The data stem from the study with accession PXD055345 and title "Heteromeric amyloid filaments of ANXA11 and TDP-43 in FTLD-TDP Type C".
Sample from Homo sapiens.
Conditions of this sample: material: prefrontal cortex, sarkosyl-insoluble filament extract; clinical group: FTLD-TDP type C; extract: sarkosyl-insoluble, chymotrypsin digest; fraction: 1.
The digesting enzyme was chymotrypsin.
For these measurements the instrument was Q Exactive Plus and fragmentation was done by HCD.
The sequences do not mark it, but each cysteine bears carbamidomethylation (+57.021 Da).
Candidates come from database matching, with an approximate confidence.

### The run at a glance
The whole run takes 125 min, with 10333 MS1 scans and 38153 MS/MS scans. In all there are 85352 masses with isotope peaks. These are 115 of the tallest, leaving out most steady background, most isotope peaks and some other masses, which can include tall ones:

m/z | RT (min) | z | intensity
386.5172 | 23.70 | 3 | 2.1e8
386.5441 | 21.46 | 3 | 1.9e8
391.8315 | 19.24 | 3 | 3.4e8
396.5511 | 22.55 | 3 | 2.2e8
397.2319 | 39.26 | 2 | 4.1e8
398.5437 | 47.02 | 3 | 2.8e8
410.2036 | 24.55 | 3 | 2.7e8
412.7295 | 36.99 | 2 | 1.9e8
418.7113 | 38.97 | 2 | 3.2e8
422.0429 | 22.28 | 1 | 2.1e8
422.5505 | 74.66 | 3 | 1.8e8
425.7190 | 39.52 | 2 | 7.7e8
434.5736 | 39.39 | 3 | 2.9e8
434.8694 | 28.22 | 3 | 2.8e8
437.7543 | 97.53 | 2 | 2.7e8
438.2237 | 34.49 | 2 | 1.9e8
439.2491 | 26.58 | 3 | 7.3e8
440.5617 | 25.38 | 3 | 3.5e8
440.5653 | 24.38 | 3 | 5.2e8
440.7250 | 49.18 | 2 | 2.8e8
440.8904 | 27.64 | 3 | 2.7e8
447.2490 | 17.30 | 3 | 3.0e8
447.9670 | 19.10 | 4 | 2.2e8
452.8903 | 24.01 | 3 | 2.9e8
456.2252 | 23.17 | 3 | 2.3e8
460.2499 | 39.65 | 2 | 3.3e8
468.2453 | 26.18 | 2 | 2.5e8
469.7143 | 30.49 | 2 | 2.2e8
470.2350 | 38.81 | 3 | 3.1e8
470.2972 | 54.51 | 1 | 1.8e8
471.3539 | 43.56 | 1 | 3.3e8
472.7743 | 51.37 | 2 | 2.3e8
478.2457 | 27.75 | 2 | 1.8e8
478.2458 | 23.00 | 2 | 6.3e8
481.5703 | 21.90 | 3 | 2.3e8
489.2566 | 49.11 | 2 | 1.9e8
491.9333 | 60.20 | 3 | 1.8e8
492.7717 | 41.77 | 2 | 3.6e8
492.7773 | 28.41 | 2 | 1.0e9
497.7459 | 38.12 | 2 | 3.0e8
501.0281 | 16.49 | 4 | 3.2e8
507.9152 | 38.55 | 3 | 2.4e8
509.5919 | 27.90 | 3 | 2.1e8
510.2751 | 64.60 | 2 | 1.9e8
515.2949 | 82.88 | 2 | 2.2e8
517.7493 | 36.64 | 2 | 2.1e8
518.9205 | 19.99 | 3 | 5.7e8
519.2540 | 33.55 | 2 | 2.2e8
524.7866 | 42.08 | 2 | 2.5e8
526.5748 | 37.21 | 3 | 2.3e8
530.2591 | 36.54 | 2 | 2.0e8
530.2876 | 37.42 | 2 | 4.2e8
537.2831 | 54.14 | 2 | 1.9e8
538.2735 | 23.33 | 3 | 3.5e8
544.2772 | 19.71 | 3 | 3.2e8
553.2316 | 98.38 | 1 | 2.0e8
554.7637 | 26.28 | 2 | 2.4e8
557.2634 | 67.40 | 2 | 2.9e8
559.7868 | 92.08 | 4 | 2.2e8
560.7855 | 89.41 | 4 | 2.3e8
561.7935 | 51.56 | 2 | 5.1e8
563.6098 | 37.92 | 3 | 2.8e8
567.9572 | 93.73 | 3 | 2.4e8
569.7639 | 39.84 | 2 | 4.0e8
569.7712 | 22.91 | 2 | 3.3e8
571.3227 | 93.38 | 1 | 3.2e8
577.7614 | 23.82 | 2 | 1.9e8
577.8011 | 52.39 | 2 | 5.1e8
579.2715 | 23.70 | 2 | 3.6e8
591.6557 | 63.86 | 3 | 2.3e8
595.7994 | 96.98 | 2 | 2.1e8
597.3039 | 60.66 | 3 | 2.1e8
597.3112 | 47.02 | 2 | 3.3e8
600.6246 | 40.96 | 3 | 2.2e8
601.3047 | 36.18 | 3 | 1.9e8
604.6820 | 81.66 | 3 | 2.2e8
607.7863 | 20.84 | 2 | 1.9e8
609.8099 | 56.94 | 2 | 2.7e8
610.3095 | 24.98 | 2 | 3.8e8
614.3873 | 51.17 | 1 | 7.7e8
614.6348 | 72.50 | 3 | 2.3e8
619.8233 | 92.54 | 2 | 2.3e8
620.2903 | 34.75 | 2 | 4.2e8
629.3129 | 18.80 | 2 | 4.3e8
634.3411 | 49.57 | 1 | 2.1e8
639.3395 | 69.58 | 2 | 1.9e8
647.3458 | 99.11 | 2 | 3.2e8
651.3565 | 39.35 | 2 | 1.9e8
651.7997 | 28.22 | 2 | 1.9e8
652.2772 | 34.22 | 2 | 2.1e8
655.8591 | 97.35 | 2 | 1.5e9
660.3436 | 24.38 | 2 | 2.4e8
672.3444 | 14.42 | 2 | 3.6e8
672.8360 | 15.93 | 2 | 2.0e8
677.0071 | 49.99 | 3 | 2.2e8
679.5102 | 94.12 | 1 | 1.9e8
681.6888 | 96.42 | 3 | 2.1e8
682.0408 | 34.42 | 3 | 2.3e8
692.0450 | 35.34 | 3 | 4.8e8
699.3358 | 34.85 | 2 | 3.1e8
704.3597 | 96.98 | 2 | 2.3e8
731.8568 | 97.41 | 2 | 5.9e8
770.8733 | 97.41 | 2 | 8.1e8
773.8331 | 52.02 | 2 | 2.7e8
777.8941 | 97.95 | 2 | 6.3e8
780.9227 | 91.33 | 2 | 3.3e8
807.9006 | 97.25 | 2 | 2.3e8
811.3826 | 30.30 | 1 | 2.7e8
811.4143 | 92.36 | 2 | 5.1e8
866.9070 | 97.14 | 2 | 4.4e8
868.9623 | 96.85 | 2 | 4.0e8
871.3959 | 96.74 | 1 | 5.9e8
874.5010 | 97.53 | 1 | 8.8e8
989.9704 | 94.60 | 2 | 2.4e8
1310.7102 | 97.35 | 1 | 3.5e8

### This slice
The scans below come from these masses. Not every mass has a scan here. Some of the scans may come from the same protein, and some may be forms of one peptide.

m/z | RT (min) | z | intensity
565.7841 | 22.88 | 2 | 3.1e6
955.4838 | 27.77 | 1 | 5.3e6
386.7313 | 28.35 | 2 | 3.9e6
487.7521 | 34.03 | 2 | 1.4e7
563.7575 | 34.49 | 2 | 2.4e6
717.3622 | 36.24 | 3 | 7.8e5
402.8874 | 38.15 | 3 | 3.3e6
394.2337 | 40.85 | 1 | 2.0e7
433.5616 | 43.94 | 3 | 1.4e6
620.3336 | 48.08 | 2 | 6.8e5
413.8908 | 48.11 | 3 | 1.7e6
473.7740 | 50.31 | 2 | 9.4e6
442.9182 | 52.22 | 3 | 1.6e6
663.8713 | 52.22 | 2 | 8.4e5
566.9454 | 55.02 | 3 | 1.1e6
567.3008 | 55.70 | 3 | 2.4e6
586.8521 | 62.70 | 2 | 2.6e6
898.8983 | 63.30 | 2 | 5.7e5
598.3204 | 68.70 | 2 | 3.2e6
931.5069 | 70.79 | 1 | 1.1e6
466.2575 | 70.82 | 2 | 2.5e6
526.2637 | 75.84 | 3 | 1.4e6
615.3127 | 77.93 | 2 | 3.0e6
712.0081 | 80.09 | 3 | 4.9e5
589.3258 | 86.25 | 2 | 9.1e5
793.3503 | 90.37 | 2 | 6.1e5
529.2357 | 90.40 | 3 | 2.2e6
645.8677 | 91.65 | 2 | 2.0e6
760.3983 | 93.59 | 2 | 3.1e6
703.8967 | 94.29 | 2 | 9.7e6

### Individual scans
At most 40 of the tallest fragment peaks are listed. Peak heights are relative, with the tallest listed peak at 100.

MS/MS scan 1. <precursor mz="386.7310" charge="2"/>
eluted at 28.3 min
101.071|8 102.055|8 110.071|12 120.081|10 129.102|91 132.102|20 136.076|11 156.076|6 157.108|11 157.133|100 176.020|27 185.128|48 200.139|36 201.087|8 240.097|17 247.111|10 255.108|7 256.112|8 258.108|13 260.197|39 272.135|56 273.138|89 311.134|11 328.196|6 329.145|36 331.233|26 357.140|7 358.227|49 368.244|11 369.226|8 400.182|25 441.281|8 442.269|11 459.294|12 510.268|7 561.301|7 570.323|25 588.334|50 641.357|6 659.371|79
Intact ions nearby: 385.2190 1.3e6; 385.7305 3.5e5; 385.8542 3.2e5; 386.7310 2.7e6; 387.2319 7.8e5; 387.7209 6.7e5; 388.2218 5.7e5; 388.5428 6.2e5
Ion assignments:
132.102  y_1 +L
260.197  y_2 +K
331.233  y_3 +A
459.294  y_4 +Q
588.334  y_5 +E
659.371  y_6 +A
185.128  b_2 +LA
641.357  b_6
441.281  y_4-H2O
442.269  y_4-NH3
570.323  y_5-H2O
157.133  a_2
200.139  internal AK
201.087  internal AE
240.097  internal EQ-H2O
258.108  internal EQ
311.134  internal AEQ-H2O
328.196  internal QAK
329.145  internal AEQ
400.182  internal AEQA
101.071  immonium Q
102.055  immonium E
Best hit: LAEQAKL
Estimated probability: 90%
Competing matches: LAEAGAKI (10%)
Protein: Beta-2-syntrophin (SNTB2, Q13425) (or a close relative)

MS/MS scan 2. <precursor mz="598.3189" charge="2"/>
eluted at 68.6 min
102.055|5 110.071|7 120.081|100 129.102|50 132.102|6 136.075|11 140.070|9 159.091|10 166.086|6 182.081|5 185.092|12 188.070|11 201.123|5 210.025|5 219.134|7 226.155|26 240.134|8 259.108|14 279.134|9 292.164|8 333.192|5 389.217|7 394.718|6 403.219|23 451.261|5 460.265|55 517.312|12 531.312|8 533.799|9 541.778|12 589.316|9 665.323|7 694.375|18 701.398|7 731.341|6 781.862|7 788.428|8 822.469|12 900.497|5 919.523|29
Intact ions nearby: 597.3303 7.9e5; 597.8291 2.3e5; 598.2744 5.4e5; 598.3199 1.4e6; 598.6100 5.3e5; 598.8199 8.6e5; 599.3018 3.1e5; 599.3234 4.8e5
Ion assignments:
132.102  y_1 +L
219.134  y_2 +S
403.219  y_4 +PS
531.312  y_5 +K
694.375  y_6 +Y
822.469  y_7 +K
919.523  y_8 +P
460.265  y_8^2
533.799  y_9^2 +F
665.323  b_5
201.123  y_2-H2O
451.261  y_8-H2O^2
259.108  b_2-H2O
102.055  a_1
589.316  parent-H2O^2
185.092  internal PS
226.155  internal PK
292.164  internal KY
389.217  internal PKY
517.312  internal PKYK
701.398  internal PKYKPS
120.081  immonium F
136.075  immonium Y
Best hit: [Acetyl]-SFPKYKPSSL
Estimated probability: 99%
Competing matches: n/a
Protein: NADH dehydrogenase [ubiquinone] 1 beta subcomplex subunit 4 (NDUFB4, O95168)

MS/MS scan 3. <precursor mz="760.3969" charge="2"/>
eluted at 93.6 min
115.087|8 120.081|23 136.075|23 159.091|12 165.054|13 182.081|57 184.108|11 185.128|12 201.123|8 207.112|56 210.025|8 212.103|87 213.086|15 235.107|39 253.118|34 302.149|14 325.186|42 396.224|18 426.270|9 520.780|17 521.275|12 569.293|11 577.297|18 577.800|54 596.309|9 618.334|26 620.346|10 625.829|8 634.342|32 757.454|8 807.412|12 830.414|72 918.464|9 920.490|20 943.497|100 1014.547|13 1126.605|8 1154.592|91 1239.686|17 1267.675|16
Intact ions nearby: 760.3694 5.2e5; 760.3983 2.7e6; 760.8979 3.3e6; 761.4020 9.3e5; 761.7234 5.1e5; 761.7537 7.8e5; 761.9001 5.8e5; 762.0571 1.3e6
Ion assignments:
182.081  y_1 +Y
253.118  y_2 +A
577.297  y_5 +PNL
235.107  b_2 +SF
618.334  b_5 +LNR
830.414  b_7 +PD
943.497  b_8 +L
520.780  b_9^2 +P
1154.592  b_10 +N
577.800  b_10^2
1267.675  b_11 +L
634.342  b_11^2
521.275  y_9-NH3^2
625.829  b_11-NH3^2
207.112  a_2
1126.605  a_10
1239.686  a_11
184.108  internal PN-CO
185.128  internal LA
212.103  internal PN
213.086  internal PD
325.186  internal LPN
396.224  internal PNLA
120.081  immonium F
136.075  immonium Y
Best hit: SFLNRPDLPNLAY
Estimated probability: 99%
Competing matches: n/a
Protein: Palmitoyl-protein thioesterase ABHD10, mitochondrial (ABHD10, Q9NUJ1)

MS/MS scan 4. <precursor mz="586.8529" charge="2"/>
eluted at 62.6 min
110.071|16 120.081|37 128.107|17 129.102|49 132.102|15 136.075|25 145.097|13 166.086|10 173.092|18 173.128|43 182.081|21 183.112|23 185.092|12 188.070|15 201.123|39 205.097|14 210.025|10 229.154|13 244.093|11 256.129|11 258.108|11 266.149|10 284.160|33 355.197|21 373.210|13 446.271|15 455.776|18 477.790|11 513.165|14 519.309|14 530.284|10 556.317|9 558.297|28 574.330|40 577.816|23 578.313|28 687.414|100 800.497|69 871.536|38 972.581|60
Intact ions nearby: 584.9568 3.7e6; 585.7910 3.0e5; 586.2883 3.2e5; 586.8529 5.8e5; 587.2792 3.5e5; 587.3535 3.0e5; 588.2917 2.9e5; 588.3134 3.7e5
Ion assignments:
132.102  y_1 +L
446.271  y_4 +RGT
574.330  y_5 +Q
687.414  y_6 +I
800.497  y_7 +I
871.536  y_8 +A
972.581  y_9 +T
201.123  b_2 +VT
373.210  b_4 +TA
556.317  y_5-H2O
477.790  y_9-H2O^2
183.112  b_2-H2O
284.160  b_3-H2O
355.197  b_4-H2O
173.128  a_2
145.097  internal TA-CO
173.092  internal TA
Best hit: VTTAIIQRGTL
Estimated probability: 99%
Competing matches: n/a
Protein: Translation initiation factor IF-2, mitochondrial (MTIF2, P46199)

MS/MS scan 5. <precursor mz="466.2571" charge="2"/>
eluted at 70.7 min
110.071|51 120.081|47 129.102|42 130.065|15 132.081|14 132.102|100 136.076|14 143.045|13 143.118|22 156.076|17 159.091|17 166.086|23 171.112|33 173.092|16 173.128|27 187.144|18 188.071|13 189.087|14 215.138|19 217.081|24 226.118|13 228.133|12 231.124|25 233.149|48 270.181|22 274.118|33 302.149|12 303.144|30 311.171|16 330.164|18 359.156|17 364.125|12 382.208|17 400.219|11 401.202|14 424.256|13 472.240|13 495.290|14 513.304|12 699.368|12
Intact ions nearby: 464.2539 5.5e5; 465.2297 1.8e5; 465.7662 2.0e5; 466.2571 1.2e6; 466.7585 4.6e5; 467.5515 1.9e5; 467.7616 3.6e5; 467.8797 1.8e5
Ion assignments:
132.102  y_1 +L
233.149  y_2 +T
171.112  b_2 +IG
270.181  b_3 +V
513.304  b_6 +ATA
699.368  b_8 +AD
215.138  y_2-H2O
330.164  y_3-H2O
401.202  y_4-H2O
472.240  y_5-H2O
424.256  b_5-H2O
495.290  b_6-H2O
143.118  a_2
228.133  internal GVA
359.156  internal TAAD
Best hit: IGVATAADTL
Estimated probability: 95%
Competing matches: n/a
Protein: Palmitoyl-protein thioesterase ABHD10, mitochondrial (ABHD10, Q9NUJ1)

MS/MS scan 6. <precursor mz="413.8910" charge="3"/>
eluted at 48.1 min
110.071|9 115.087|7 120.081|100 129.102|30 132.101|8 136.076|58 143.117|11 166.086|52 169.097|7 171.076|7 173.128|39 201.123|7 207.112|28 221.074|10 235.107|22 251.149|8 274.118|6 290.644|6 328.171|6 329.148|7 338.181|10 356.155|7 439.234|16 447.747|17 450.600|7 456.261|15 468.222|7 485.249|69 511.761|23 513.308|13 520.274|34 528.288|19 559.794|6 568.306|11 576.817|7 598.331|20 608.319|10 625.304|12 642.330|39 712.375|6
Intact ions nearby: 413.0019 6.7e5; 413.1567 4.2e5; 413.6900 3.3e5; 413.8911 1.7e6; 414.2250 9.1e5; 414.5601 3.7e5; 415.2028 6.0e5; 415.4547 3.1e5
Ion assignments:
166.086  y_1 +F
329.148  y_2 +Y
485.249  y_3 +R
598.331  y_4 +I
712.375  y_5 +N
520.274  y_8^2 +RGN
576.817  y_9^2 +I
201.123  b_2 +SI
528.288  b_5 +RGN
642.330  b_6 +N
456.261  b_8^2 +IR
468.222  y_3-NH3
511.761  y_8-NH3^2
568.306  y_9-NH3^2
625.304  b_6-NH3
447.747  b_8-NH3^2
173.128  a_2
328.171  internal RGN
120.081  immonium F
136.076  immonium Y
Best hit: SIRGNNIRYF
Estimated probability: 99%
Competing matches: n/a
Protein: Small nuclear ribonucleoprotein Sm D1 (SNRPD1, P62314)

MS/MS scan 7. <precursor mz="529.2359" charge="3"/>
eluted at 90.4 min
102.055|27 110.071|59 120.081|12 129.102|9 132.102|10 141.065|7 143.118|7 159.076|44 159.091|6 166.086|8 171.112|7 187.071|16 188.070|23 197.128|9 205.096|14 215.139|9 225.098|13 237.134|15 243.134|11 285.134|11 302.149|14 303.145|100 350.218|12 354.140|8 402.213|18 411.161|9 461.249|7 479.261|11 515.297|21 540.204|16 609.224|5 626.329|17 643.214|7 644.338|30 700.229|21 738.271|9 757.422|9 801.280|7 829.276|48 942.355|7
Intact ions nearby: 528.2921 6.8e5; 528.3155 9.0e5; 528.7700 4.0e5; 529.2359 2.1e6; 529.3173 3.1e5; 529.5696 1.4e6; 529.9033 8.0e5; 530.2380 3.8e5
Ion assignments:
166.086  y_1 +F
303.145  y_2 +H
402.213  y_3 +V
515.297  y_4 +L
644.338  y_5 +E
757.422  y_6 +L
187.071  b_2 +DA
411.161  b_4 +SH
540.204  b_5 +E
700.229  b_6 +C
829.276  b_7 +E
942.355  b_8 +L
285.134  y_2-H2O
626.329  y_5-H2O
159.076  a_2
801.280  a_7
215.139  internal EL-CO
225.098  internal SH
237.134  internal VH
243.134  internal EL
350.218  internal LVH
354.140  internal SHE
479.261  internal ELVH
102.055  immonium E
110.071  immonium H
120.081  immonium F
Best hit: DASHECELELVHF
Estimated probability: 99%
Competing matches: n/a
Protein: Translation initiation factor IF-2, mitochondrial (MTIF2, P46199)

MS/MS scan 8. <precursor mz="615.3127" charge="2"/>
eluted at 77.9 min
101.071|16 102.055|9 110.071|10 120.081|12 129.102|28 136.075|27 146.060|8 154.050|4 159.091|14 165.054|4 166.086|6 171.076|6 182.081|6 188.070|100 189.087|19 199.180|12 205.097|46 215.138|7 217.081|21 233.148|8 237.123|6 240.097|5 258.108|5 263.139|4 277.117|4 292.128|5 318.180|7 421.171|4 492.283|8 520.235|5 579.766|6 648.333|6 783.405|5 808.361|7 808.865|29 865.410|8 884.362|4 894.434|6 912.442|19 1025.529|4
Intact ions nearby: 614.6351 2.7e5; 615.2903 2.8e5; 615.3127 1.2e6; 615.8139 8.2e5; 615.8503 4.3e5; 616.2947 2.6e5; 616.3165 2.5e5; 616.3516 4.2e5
Ion assignments:
205.097  y_1 +W
318.180  y_2 +I
492.283  b_4
783.405  b_6 +YQ
912.442  b_7 +E
1025.529  b_8 +I
894.434  b_7-H2O
237.123  a_2
421.171  internal YQE
101.071  immonium Q
102.055  immonium E
136.075  immonium Y
159.091  immonium W
Best hit: YTKVYQEIW
Estimated probability: 99%
Competing matches: n/a
Protein: ATP synthase F(0) complex subunit j, mitochondrial (ATP5MJ, P56378)

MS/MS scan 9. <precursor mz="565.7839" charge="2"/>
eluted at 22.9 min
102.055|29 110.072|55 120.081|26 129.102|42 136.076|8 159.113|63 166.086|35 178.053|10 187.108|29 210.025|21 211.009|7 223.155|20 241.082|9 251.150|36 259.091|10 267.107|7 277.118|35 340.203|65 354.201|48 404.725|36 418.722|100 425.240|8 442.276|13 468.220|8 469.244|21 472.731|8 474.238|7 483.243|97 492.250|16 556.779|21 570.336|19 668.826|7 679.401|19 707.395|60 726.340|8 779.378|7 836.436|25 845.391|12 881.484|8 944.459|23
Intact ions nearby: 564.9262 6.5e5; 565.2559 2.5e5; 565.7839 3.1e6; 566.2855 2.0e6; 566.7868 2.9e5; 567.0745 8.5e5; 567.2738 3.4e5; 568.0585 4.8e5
Ion assignments:
166.086  y_1 +F
845.391  y_6
944.459  y_7 +V
472.731  y_7^2
187.108  b_2 +SV
442.276  b_4 +VR
570.336  b_5 +Q
707.395  b_6 +H
354.201  b_6^2
836.436  b_7 +E
418.722  b_7^2
483.243  b_8^2 +E
277.118  y_2-H2O
474.238  b_8-H2O^2
159.113  a_2
679.401  a_6
556.779  parent-H2O^2
241.082  internal EE-H2O
259.091  internal EE
267.107  internal HE
102.055  immonium E
110.072  immonium H
120.081  immonium F
Best hit: SVVRQHEEF
Estimated probability: 99%
Competing matches: n/a
Protein: Sorting nexin-6 (SNX6, Q9UNH7) (or a close relative)

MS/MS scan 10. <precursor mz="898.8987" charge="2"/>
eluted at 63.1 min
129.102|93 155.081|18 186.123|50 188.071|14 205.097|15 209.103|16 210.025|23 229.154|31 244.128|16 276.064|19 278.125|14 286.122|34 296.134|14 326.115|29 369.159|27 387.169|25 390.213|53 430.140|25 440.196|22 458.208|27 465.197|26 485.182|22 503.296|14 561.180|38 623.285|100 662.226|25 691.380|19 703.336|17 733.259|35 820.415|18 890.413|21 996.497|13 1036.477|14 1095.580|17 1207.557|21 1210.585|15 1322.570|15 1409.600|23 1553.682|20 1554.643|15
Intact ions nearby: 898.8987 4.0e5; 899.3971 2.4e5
Ion assignments:
205.097  y_1 +W
390.213  y_3 +GK
503.296  y_4 +L
691.380  y_6 +ST
820.415  y_7 +E
1036.477  y_9 +SE
1207.557  y_11 +GN
1322.570  y_12 +D
1409.600  y_13 +S
1553.682  y_15 +GS
244.128  b_3 +SGV
Best hit: SGVGSSDGNSEESTLGKW
Estimated probability: 99%
Competing matches: n/a
Protein: Palmitoyl-protein thioesterase ABHD10, mitochondrial (ABHD10, Q9NUJ1)

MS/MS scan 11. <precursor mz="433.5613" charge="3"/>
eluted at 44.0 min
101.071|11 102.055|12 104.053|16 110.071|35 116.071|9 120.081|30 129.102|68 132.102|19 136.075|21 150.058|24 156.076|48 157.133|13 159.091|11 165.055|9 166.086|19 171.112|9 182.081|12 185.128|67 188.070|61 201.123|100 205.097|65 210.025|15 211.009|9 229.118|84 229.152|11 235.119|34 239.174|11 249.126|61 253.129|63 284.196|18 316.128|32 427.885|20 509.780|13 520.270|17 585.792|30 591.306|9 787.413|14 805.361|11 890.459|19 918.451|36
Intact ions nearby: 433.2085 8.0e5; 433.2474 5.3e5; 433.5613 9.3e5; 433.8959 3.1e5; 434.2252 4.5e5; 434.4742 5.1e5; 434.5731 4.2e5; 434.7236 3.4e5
Ion assignments: no ion series assigned
Best hit: no reliable match

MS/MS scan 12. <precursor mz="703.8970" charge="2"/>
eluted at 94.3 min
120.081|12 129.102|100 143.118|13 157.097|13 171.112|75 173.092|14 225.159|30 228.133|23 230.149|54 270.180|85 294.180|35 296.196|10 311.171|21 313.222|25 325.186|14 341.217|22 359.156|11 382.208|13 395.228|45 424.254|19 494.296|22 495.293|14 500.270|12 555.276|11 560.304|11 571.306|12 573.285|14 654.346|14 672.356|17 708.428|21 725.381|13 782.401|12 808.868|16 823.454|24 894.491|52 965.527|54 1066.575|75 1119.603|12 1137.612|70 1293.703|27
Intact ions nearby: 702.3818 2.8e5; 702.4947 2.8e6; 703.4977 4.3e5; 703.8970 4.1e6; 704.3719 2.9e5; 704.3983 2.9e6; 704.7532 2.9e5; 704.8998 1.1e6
Against scan 5, the neutral mass is about 475.28 Da heavier. Recurring here: scan 5's b_2 and b_3. Moved by the same mass: scan 5's y_2 to 708.428 (y_6 here).
Ion assignments:
294.180  y_2 +KF
395.228  y_3 +T
494.296  y_4 +V
708.428  y_6 +TL
823.454  y_7 +D
894.491  y_8 +A
965.527  y_9 +A
1066.575  y_10 +T
1137.612  y_11 +A
1293.703  y_13 +GV
171.112  b_2 +IG
270.180  b_3 +V
341.217  b_4 +A
1119.603  y_11-H2O
560.304  y_11-H2O^2
424.254  b_5-H2O
495.293  b_6-H2O
782.401  b_9-H2O
143.118  a_2
313.222  a_4
129.102  internal GV-CO
157.097  internal GV
173.092  internal AT
228.133  internal GVA
230.149  internal TK
359.156  internal TAAD
120.081  immonium F
Best hit: IGVATAADTLVTKF
Estimated probability: 99%
Competing matches: n/a
Protein: Palmitoyl-protein thioesterase ABHD10, mitochondrial (ABHD10, Q9NUJ1)

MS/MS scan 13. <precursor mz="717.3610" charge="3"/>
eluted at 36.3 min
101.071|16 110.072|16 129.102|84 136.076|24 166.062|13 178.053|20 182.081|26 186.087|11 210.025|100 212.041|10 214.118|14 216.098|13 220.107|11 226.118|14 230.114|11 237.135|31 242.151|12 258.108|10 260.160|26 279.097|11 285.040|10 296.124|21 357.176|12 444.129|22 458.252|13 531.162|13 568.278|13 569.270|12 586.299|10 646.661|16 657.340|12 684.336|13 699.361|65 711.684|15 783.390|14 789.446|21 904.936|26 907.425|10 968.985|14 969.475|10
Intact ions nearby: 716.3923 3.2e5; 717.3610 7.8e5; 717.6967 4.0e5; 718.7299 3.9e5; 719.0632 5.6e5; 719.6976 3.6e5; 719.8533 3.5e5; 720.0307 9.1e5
Ion assignments:
182.081  y_1 +Y
296.124  y_2 +N
904.936  y_16^2
968.985  y_17^2 +K
684.336  y_18^3 +N
214.118  b_2 +VN
279.097  y_2-NH3
711.684  parent-NH3^3
101.071  immonium Q
136.076  immonium Y
Best hit: VNKGLNTDELGQKEEAKNY
Estimated probability: 90%
Competing matches: n/a
Protein: Spartin (SPART, Q8N0X7)

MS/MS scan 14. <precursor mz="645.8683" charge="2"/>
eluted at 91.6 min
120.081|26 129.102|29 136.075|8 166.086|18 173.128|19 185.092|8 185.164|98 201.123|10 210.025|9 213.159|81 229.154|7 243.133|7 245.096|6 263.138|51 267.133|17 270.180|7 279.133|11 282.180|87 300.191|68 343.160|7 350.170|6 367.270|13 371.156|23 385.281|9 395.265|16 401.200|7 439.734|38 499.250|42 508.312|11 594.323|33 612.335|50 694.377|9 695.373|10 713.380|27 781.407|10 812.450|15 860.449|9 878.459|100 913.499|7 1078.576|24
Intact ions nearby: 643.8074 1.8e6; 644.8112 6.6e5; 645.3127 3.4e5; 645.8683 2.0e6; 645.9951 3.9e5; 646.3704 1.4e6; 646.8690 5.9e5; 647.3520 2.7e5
Ion assignments:
166.086  y_1 +F
267.133  y_2 +T
508.312  y_4 +KI
694.377  y_6 +GE
781.407  y_7 +S
878.459  y_8 +P
439.734  y_8^2
1078.576  y_10 +SL
213.159  b_2 +LV
300.191  b_3 +S
860.449  y_8-H2O
282.180  b_3-H2O
395.265  b_4-H2O
185.164  a_2
173.128  internal SL-CO
185.092  internal PS
201.123  internal SL
371.156  internal PSGE
499.250  internal PSGEK
612.335  internal PSGEKI
120.081  immonium F
Best hit: LVSLPSGEKITF
Estimated probability: 99%
Competing matches: n/a
Protein: Translation initiation factor IF-2, mitochondrial (MTIF2, P46199)

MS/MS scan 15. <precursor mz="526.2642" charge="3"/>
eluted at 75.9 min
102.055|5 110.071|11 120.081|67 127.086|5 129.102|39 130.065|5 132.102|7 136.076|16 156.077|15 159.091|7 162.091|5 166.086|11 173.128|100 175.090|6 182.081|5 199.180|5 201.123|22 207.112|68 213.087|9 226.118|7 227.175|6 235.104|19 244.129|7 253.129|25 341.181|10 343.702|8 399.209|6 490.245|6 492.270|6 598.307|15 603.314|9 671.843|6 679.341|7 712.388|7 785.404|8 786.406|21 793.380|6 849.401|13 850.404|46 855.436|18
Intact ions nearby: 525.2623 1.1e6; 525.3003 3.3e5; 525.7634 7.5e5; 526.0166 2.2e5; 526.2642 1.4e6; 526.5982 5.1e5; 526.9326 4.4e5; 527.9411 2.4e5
Ion assignments:
156.077  y_1 +H
253.129  y_2 +P
855.436  y_7
492.270  y_8^2 +K
598.307  y_10^2 +PD
399.209  y_10^3
671.843  y_11^2 +F
235.104  b_2 +SF
207.112  a_2
213.087  internal PD
244.129  internal DK
341.181  internal PDK
603.314  internal PITQY
110.071  immonium H
120.081  immonium F
136.076  immonium Y
Best hit: SFFPDKPITQYPH
Estimated probability: 99%
Competing matches: n/a
Protein: Dolichyl-diphosphooligosaccharide--protein glycosyltransferase 48 kDa subunit (DDOST, P39656)

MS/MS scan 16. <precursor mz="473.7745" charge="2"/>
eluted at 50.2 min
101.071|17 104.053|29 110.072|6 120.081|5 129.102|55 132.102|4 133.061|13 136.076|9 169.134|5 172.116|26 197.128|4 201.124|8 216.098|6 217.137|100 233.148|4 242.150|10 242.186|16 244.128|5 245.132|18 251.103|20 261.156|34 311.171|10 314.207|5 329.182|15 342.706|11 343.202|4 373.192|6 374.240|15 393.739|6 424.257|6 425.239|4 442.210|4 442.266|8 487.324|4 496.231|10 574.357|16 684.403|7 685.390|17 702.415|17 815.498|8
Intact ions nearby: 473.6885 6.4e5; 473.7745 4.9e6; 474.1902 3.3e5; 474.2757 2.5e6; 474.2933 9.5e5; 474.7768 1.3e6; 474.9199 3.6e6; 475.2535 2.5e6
Ion assignments:
133.061  y_1 +N
261.156  y_2 +K
374.240  y_3 +I
487.324  y_4 +I
574.357  y_5 +S
702.415  y_6 +Q
815.498  y_7 +L
245.132  b_2 +ML
373.192  b_3 +Q
244.128  y_2-NH3
684.403  y_6-H2O
685.390  y_6-NH3
342.706  y_6-H2O^2
442.210  b_4-H2O
217.137  a_2
201.124  internal SI
216.098  internal QS
242.150  internal LQ
242.186  internal IK
311.171  internal LQS-H2O
314.207  internal SII
329.182  internal LQS
442.266  internal LQSI
101.071  immonium Q
104.053  immonium M
Best hit: MLQSIIKN
Estimated probability: 99%
Competing matches: n/a
Protein: ATP synthase F(0) complex subunit j, mitochondrial (ATP5MJ, P56378)

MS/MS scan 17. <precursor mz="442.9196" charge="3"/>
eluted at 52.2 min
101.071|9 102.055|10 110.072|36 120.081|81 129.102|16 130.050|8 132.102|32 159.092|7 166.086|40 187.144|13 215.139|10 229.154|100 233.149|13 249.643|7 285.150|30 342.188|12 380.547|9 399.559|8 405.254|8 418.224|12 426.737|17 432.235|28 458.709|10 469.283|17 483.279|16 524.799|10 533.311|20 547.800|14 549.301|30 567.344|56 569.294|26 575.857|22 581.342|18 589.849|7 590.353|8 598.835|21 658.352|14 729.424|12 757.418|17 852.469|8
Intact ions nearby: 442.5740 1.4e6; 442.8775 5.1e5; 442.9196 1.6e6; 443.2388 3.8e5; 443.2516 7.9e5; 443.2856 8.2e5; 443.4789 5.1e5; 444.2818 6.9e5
Ion assignments:
132.102  y_1 +L
233.149  y_2 +T
852.469  b_7
426.737  b_7^2
483.279  b_8^2 +L
547.800  b_9^2 +E
215.139  y_2-H2O
418.224  b_7-NH3^2
101.071  immonium Q
102.055  immonium E
Best hit: KNREPVQLETL
Estimated probability: 90%
Competing matches: n/a
Protein: Small nuclear ribonucleoprotein Sm D1 (SNRPD1, P62314)

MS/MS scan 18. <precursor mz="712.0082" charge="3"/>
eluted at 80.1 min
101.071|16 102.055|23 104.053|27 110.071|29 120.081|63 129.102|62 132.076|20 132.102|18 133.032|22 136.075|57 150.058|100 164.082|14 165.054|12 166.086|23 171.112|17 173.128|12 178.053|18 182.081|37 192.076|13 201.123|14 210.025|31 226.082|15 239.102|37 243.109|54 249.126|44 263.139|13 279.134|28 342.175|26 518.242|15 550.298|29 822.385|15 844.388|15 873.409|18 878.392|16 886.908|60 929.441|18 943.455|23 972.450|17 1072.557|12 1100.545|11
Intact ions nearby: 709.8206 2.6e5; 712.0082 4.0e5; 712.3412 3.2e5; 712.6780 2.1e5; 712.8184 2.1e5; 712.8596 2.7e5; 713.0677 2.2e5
Ion assignments:
150.058  y_1 +M
249.126  y_2 +V
243.109  b_2 +NQ
342.175  b_3 +V
844.388  b_7
972.450  b_8 +Q
1100.545  b_9 +K
822.385  b_14^2
886.908  b_15^2 +E
943.455  b_16^2 +I
226.082  b_2-NH3
878.392  b_15-NH3^2
1072.557  a_9
101.071  immonium Q
102.055  immonium E
104.053  immonium M
Best hit: NQVEKNMQKVEEEGEIVM
Estimated probability: 99%
Competing matches: n/a
Protein: Rap guanine nucleotide exchange factor 2 (RAPGEF2, Q9Y4G8)

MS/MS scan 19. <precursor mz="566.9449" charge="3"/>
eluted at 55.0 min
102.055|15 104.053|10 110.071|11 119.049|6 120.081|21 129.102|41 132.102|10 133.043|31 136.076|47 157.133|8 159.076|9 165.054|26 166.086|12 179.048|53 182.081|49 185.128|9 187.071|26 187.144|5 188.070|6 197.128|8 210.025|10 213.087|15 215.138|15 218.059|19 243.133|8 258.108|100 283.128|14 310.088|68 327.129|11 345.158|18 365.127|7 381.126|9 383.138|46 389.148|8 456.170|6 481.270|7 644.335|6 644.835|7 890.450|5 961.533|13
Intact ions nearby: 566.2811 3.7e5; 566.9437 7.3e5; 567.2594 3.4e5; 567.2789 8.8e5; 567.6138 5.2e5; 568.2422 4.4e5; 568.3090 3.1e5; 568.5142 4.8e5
Ion assignments:
182.081  y_1 +Y
283.128  y_2 +T
961.533  b_8
481.270  b_8^2
644.335  b_11^2 +PDN
102.055  immonium E
136.076  immonium Y
644.835  b_11^2 isotope
Best hit: YKKALELDPDNETY
Estimated probability: 90%
Competing matches: n/a
Protein: Small glutamine-rich tetratricopeptide repeat-containing protein alpha (SGTA, O43765)

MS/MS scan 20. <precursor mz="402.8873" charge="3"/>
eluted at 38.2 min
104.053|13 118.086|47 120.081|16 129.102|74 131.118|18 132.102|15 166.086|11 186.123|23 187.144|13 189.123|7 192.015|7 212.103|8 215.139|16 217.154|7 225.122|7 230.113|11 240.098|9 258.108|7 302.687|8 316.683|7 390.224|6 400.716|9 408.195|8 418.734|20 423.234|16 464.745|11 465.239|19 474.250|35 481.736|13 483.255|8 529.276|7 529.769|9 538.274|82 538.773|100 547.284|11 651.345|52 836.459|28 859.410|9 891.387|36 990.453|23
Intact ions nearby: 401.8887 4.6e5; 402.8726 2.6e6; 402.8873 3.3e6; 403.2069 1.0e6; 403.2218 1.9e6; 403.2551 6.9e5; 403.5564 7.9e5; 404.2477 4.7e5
Ion assignments:
166.086  y_1 +F
423.234  y_3 +RT
651.345  y_5 +LD
390.224  y_6^2 +K
836.459  y_7 +G
418.734  y_7^2
483.255  y_8^2 +E
547.284  y_9^2 +Q
474.250  y_8-H2O^2
538.274  y_9-H2O^2
538.773  y_9-NH3^2
225.122  b_2-NH3
186.123  internal GK
230.113  internal QE-CO
240.098  internal QE-H2O
258.108  internal QE
120.081  immonium F
Best hit: IQEGKLDRTF
Estimated probability: 99%
Competing matches: n/a
Protein: NADH dehydrogenase [ubiquinone] 1 beta subcomplex subunit 4 (NDUFB4, O95168)

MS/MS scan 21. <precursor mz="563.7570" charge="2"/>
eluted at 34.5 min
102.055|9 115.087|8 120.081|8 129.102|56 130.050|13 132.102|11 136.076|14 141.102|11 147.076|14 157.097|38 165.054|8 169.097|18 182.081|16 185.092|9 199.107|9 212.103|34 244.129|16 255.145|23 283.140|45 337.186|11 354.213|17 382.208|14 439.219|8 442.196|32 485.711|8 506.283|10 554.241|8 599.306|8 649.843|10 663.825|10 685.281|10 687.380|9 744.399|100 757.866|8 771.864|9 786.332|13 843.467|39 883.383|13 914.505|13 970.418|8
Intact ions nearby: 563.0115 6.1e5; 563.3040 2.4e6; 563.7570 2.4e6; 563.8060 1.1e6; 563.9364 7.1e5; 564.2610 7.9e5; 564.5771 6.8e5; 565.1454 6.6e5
Ion assignments:
182.081  y_1 +Y
439.219  y_3 +KE
554.241  y_4 +D
685.281  y_5 +M
786.332  y_6 +T
883.383  y_7 +P
442.196  y_7^2
970.418  y_8 +S
485.711  y_8^2
157.097  b_2 +GV
244.129  b_3 +S
129.102  a_2
102.055  immonium E
136.076  immonium Y
Best hit: GVSPTMDKEY
Estimated probability: 99%
Competing matches: n/a
Protein: Rap guanine nucleotide exchange factor 2 (RAPGEF2, Q9Y4G8)

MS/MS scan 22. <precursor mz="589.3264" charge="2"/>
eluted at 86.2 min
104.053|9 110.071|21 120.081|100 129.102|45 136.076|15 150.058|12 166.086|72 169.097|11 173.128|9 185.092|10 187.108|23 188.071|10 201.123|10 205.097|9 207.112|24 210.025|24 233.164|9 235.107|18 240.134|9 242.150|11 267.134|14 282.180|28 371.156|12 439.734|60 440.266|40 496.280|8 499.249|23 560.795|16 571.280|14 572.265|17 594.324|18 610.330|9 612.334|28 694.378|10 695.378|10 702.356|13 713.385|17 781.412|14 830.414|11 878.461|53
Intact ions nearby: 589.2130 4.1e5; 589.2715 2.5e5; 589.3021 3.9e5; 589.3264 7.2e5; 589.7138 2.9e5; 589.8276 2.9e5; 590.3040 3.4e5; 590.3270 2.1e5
Against scan 14, this peptide measures about 113.08 Da lighter. Shared peaks include scan 14's y_1, y_2, y_6, y_7, y_8 and y_8^2. Moved by the same mass: that scan's b_3 to 187.108 (b_2 here).
Ion assignments:
166.086  y_1 +F
267.134  y_2 +T
694.378  y_6
781.412  y_7 +S
878.461  y_8 +P
439.734  y_8^2
496.280  y_9^2 +L
187.108  b_2 +VS
169.097  b_2-H2O
282.180  b_3-H2O
173.128  internal SL-CO
185.092  internal PS
201.123  internal SL
371.156  internal PSGE
499.249  internal PSGEK
612.334  internal PSGEKI
120.081  immonium F
Best hit: VSLPSGEKITF
Estimated probability: 99%
Competing matches: n/a
Protein: Translation initiation factor IF-2, mitochondrial (MTIF2, P46199)

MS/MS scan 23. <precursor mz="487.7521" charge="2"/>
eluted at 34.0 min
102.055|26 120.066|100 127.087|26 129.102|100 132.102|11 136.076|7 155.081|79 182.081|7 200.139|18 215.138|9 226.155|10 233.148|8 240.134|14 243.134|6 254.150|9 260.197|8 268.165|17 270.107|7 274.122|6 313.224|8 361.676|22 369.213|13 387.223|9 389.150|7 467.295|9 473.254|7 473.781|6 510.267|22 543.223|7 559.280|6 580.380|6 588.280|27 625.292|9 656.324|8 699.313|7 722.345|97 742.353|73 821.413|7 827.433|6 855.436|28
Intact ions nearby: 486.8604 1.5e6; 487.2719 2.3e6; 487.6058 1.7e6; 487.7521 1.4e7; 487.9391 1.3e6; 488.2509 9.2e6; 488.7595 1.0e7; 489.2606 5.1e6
Ion assignments:
120.066  y_1 +T
233.148  y_2 +L
387.223  y_4 +PG
200.139  b_2 +AK
313.224  b_3 +I
473.254  b_4 +C
588.280  b_5 +D
742.353  b_7 +PG
855.436  b_8 +L
102.055  y_1-H2O
215.138  y_2-H2O
369.213  y_4-H2O
268.165  internal PGL
270.107  internal DPG
389.150  internal ICD
Best hit: AKICDPGLT
Estimated probability: 90%
Competing matches: n/a
Protein: Calcium/calmodulin-dependent protein kinase type II subunit beta (CAMK2B, Q13554)

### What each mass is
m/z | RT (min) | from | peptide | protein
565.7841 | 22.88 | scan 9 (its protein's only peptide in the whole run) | SVVRQHEEF | SNX6 (or a close relative) (rests on one peptide)
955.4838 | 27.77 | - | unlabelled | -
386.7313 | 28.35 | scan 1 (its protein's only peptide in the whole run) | LAEQAKL | SNTB2 (or a close relative) (rests on one peptide)
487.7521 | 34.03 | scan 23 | AKICDPGLT | CAMK2B
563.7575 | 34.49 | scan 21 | GVSPTMDKEY | RAPGEF2
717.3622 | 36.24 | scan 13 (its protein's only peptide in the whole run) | VNKGLNTDELGQKEEAKNY | SPART (rests on one peptide)
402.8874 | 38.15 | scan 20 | IQEGKLDRTF | NDUFB4
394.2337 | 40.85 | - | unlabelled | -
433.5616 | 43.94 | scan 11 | unlabelled | -
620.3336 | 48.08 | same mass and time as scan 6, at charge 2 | SIRGNNIRYF | SNRPD1
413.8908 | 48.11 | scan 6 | SIRGNNIRYF | SNRPD1
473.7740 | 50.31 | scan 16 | MLQSIIKN | ATP5MJ
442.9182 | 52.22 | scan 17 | KNREPVQLETL | SNRPD1
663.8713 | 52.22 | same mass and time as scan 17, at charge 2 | KNREPVQLETL | SNRPD1
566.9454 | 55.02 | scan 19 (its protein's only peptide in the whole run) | YKKALELDPDNETY | SGTA (rests on one peptide)
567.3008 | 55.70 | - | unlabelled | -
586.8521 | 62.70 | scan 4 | VTTAIIQRGTL | MTIF2
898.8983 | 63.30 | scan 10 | SGVGSSDGNSEESTLGKW | ABHD10
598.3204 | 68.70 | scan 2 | [Acetyl]-SFPKYKPSSL | NDUFB4
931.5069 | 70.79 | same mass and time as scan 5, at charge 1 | IGVATAADTL | ABHD10
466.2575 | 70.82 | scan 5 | IGVATAADTL | ABHD10
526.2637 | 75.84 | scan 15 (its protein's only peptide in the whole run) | SFFPDKPITQYPH | DDOST (rests on one peptide)
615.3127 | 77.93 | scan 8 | YTKVYQEIW | ATP5MJ
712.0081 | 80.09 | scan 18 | NQVEKNMQKVEEEGEIVM | RAPGEF2
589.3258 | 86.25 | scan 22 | VSLPSGEKITF | MTIF2
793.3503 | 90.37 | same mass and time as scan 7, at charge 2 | DASHECELELVHF | MTIF2
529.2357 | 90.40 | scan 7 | DASHECELELVHF | MTIF2
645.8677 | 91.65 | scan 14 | LVSLPSGEKITF | MTIF2
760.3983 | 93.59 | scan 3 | SFLNRPDLPNLAY | ABHD10
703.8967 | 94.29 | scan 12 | IGVATAADTLVTKF | ABHD10

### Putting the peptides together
- Scans 2 and 20: 2 peptides of NADH dehydrogenase [ubiquinone] 1 beta subcomplex subunit 4 (NDUFB4, O95168). These scans cover residues 2-11 and 116-125 of its 129 residues.
- Scans 3, 5, 10 and 12: 4 peptides of Palmitoyl-protein thioesterase ABHD10, mitochondrial (ABHD10, Q9NUJ1). These scans cover residues 56-68, 113-130 and 173-186 of its 306 residues.
- Scans 4, 7, 14 and 22: 4 peptides of Translation initiation factor IF-2, mitochondrial (MTIF2, P46199). These scans cover residues 221-232, 371-381 and 539-551 of its 727 residues.
- Scans 6 and 17: 2 peptides of Small nuclear ribonucleoprotein Sm D1 (SNRPD1, P62314). These scans cover residues 48-68 of its 119 residues.
- Scans 8 and 16: 2 peptides of ATP synthase F(0) complex subunit j, mitochondrial (ATP5MJ, P56378). These scans cover residues 1-8 and 17-25 of its 58 residues.
- Scans 18 and 21: 2 peptides of Rap guanine nucleotide exchange factor 2 (RAPGEF2, Q9Y4G8). These scans cover residues 200-209 and 236-253 of its 1499 residues.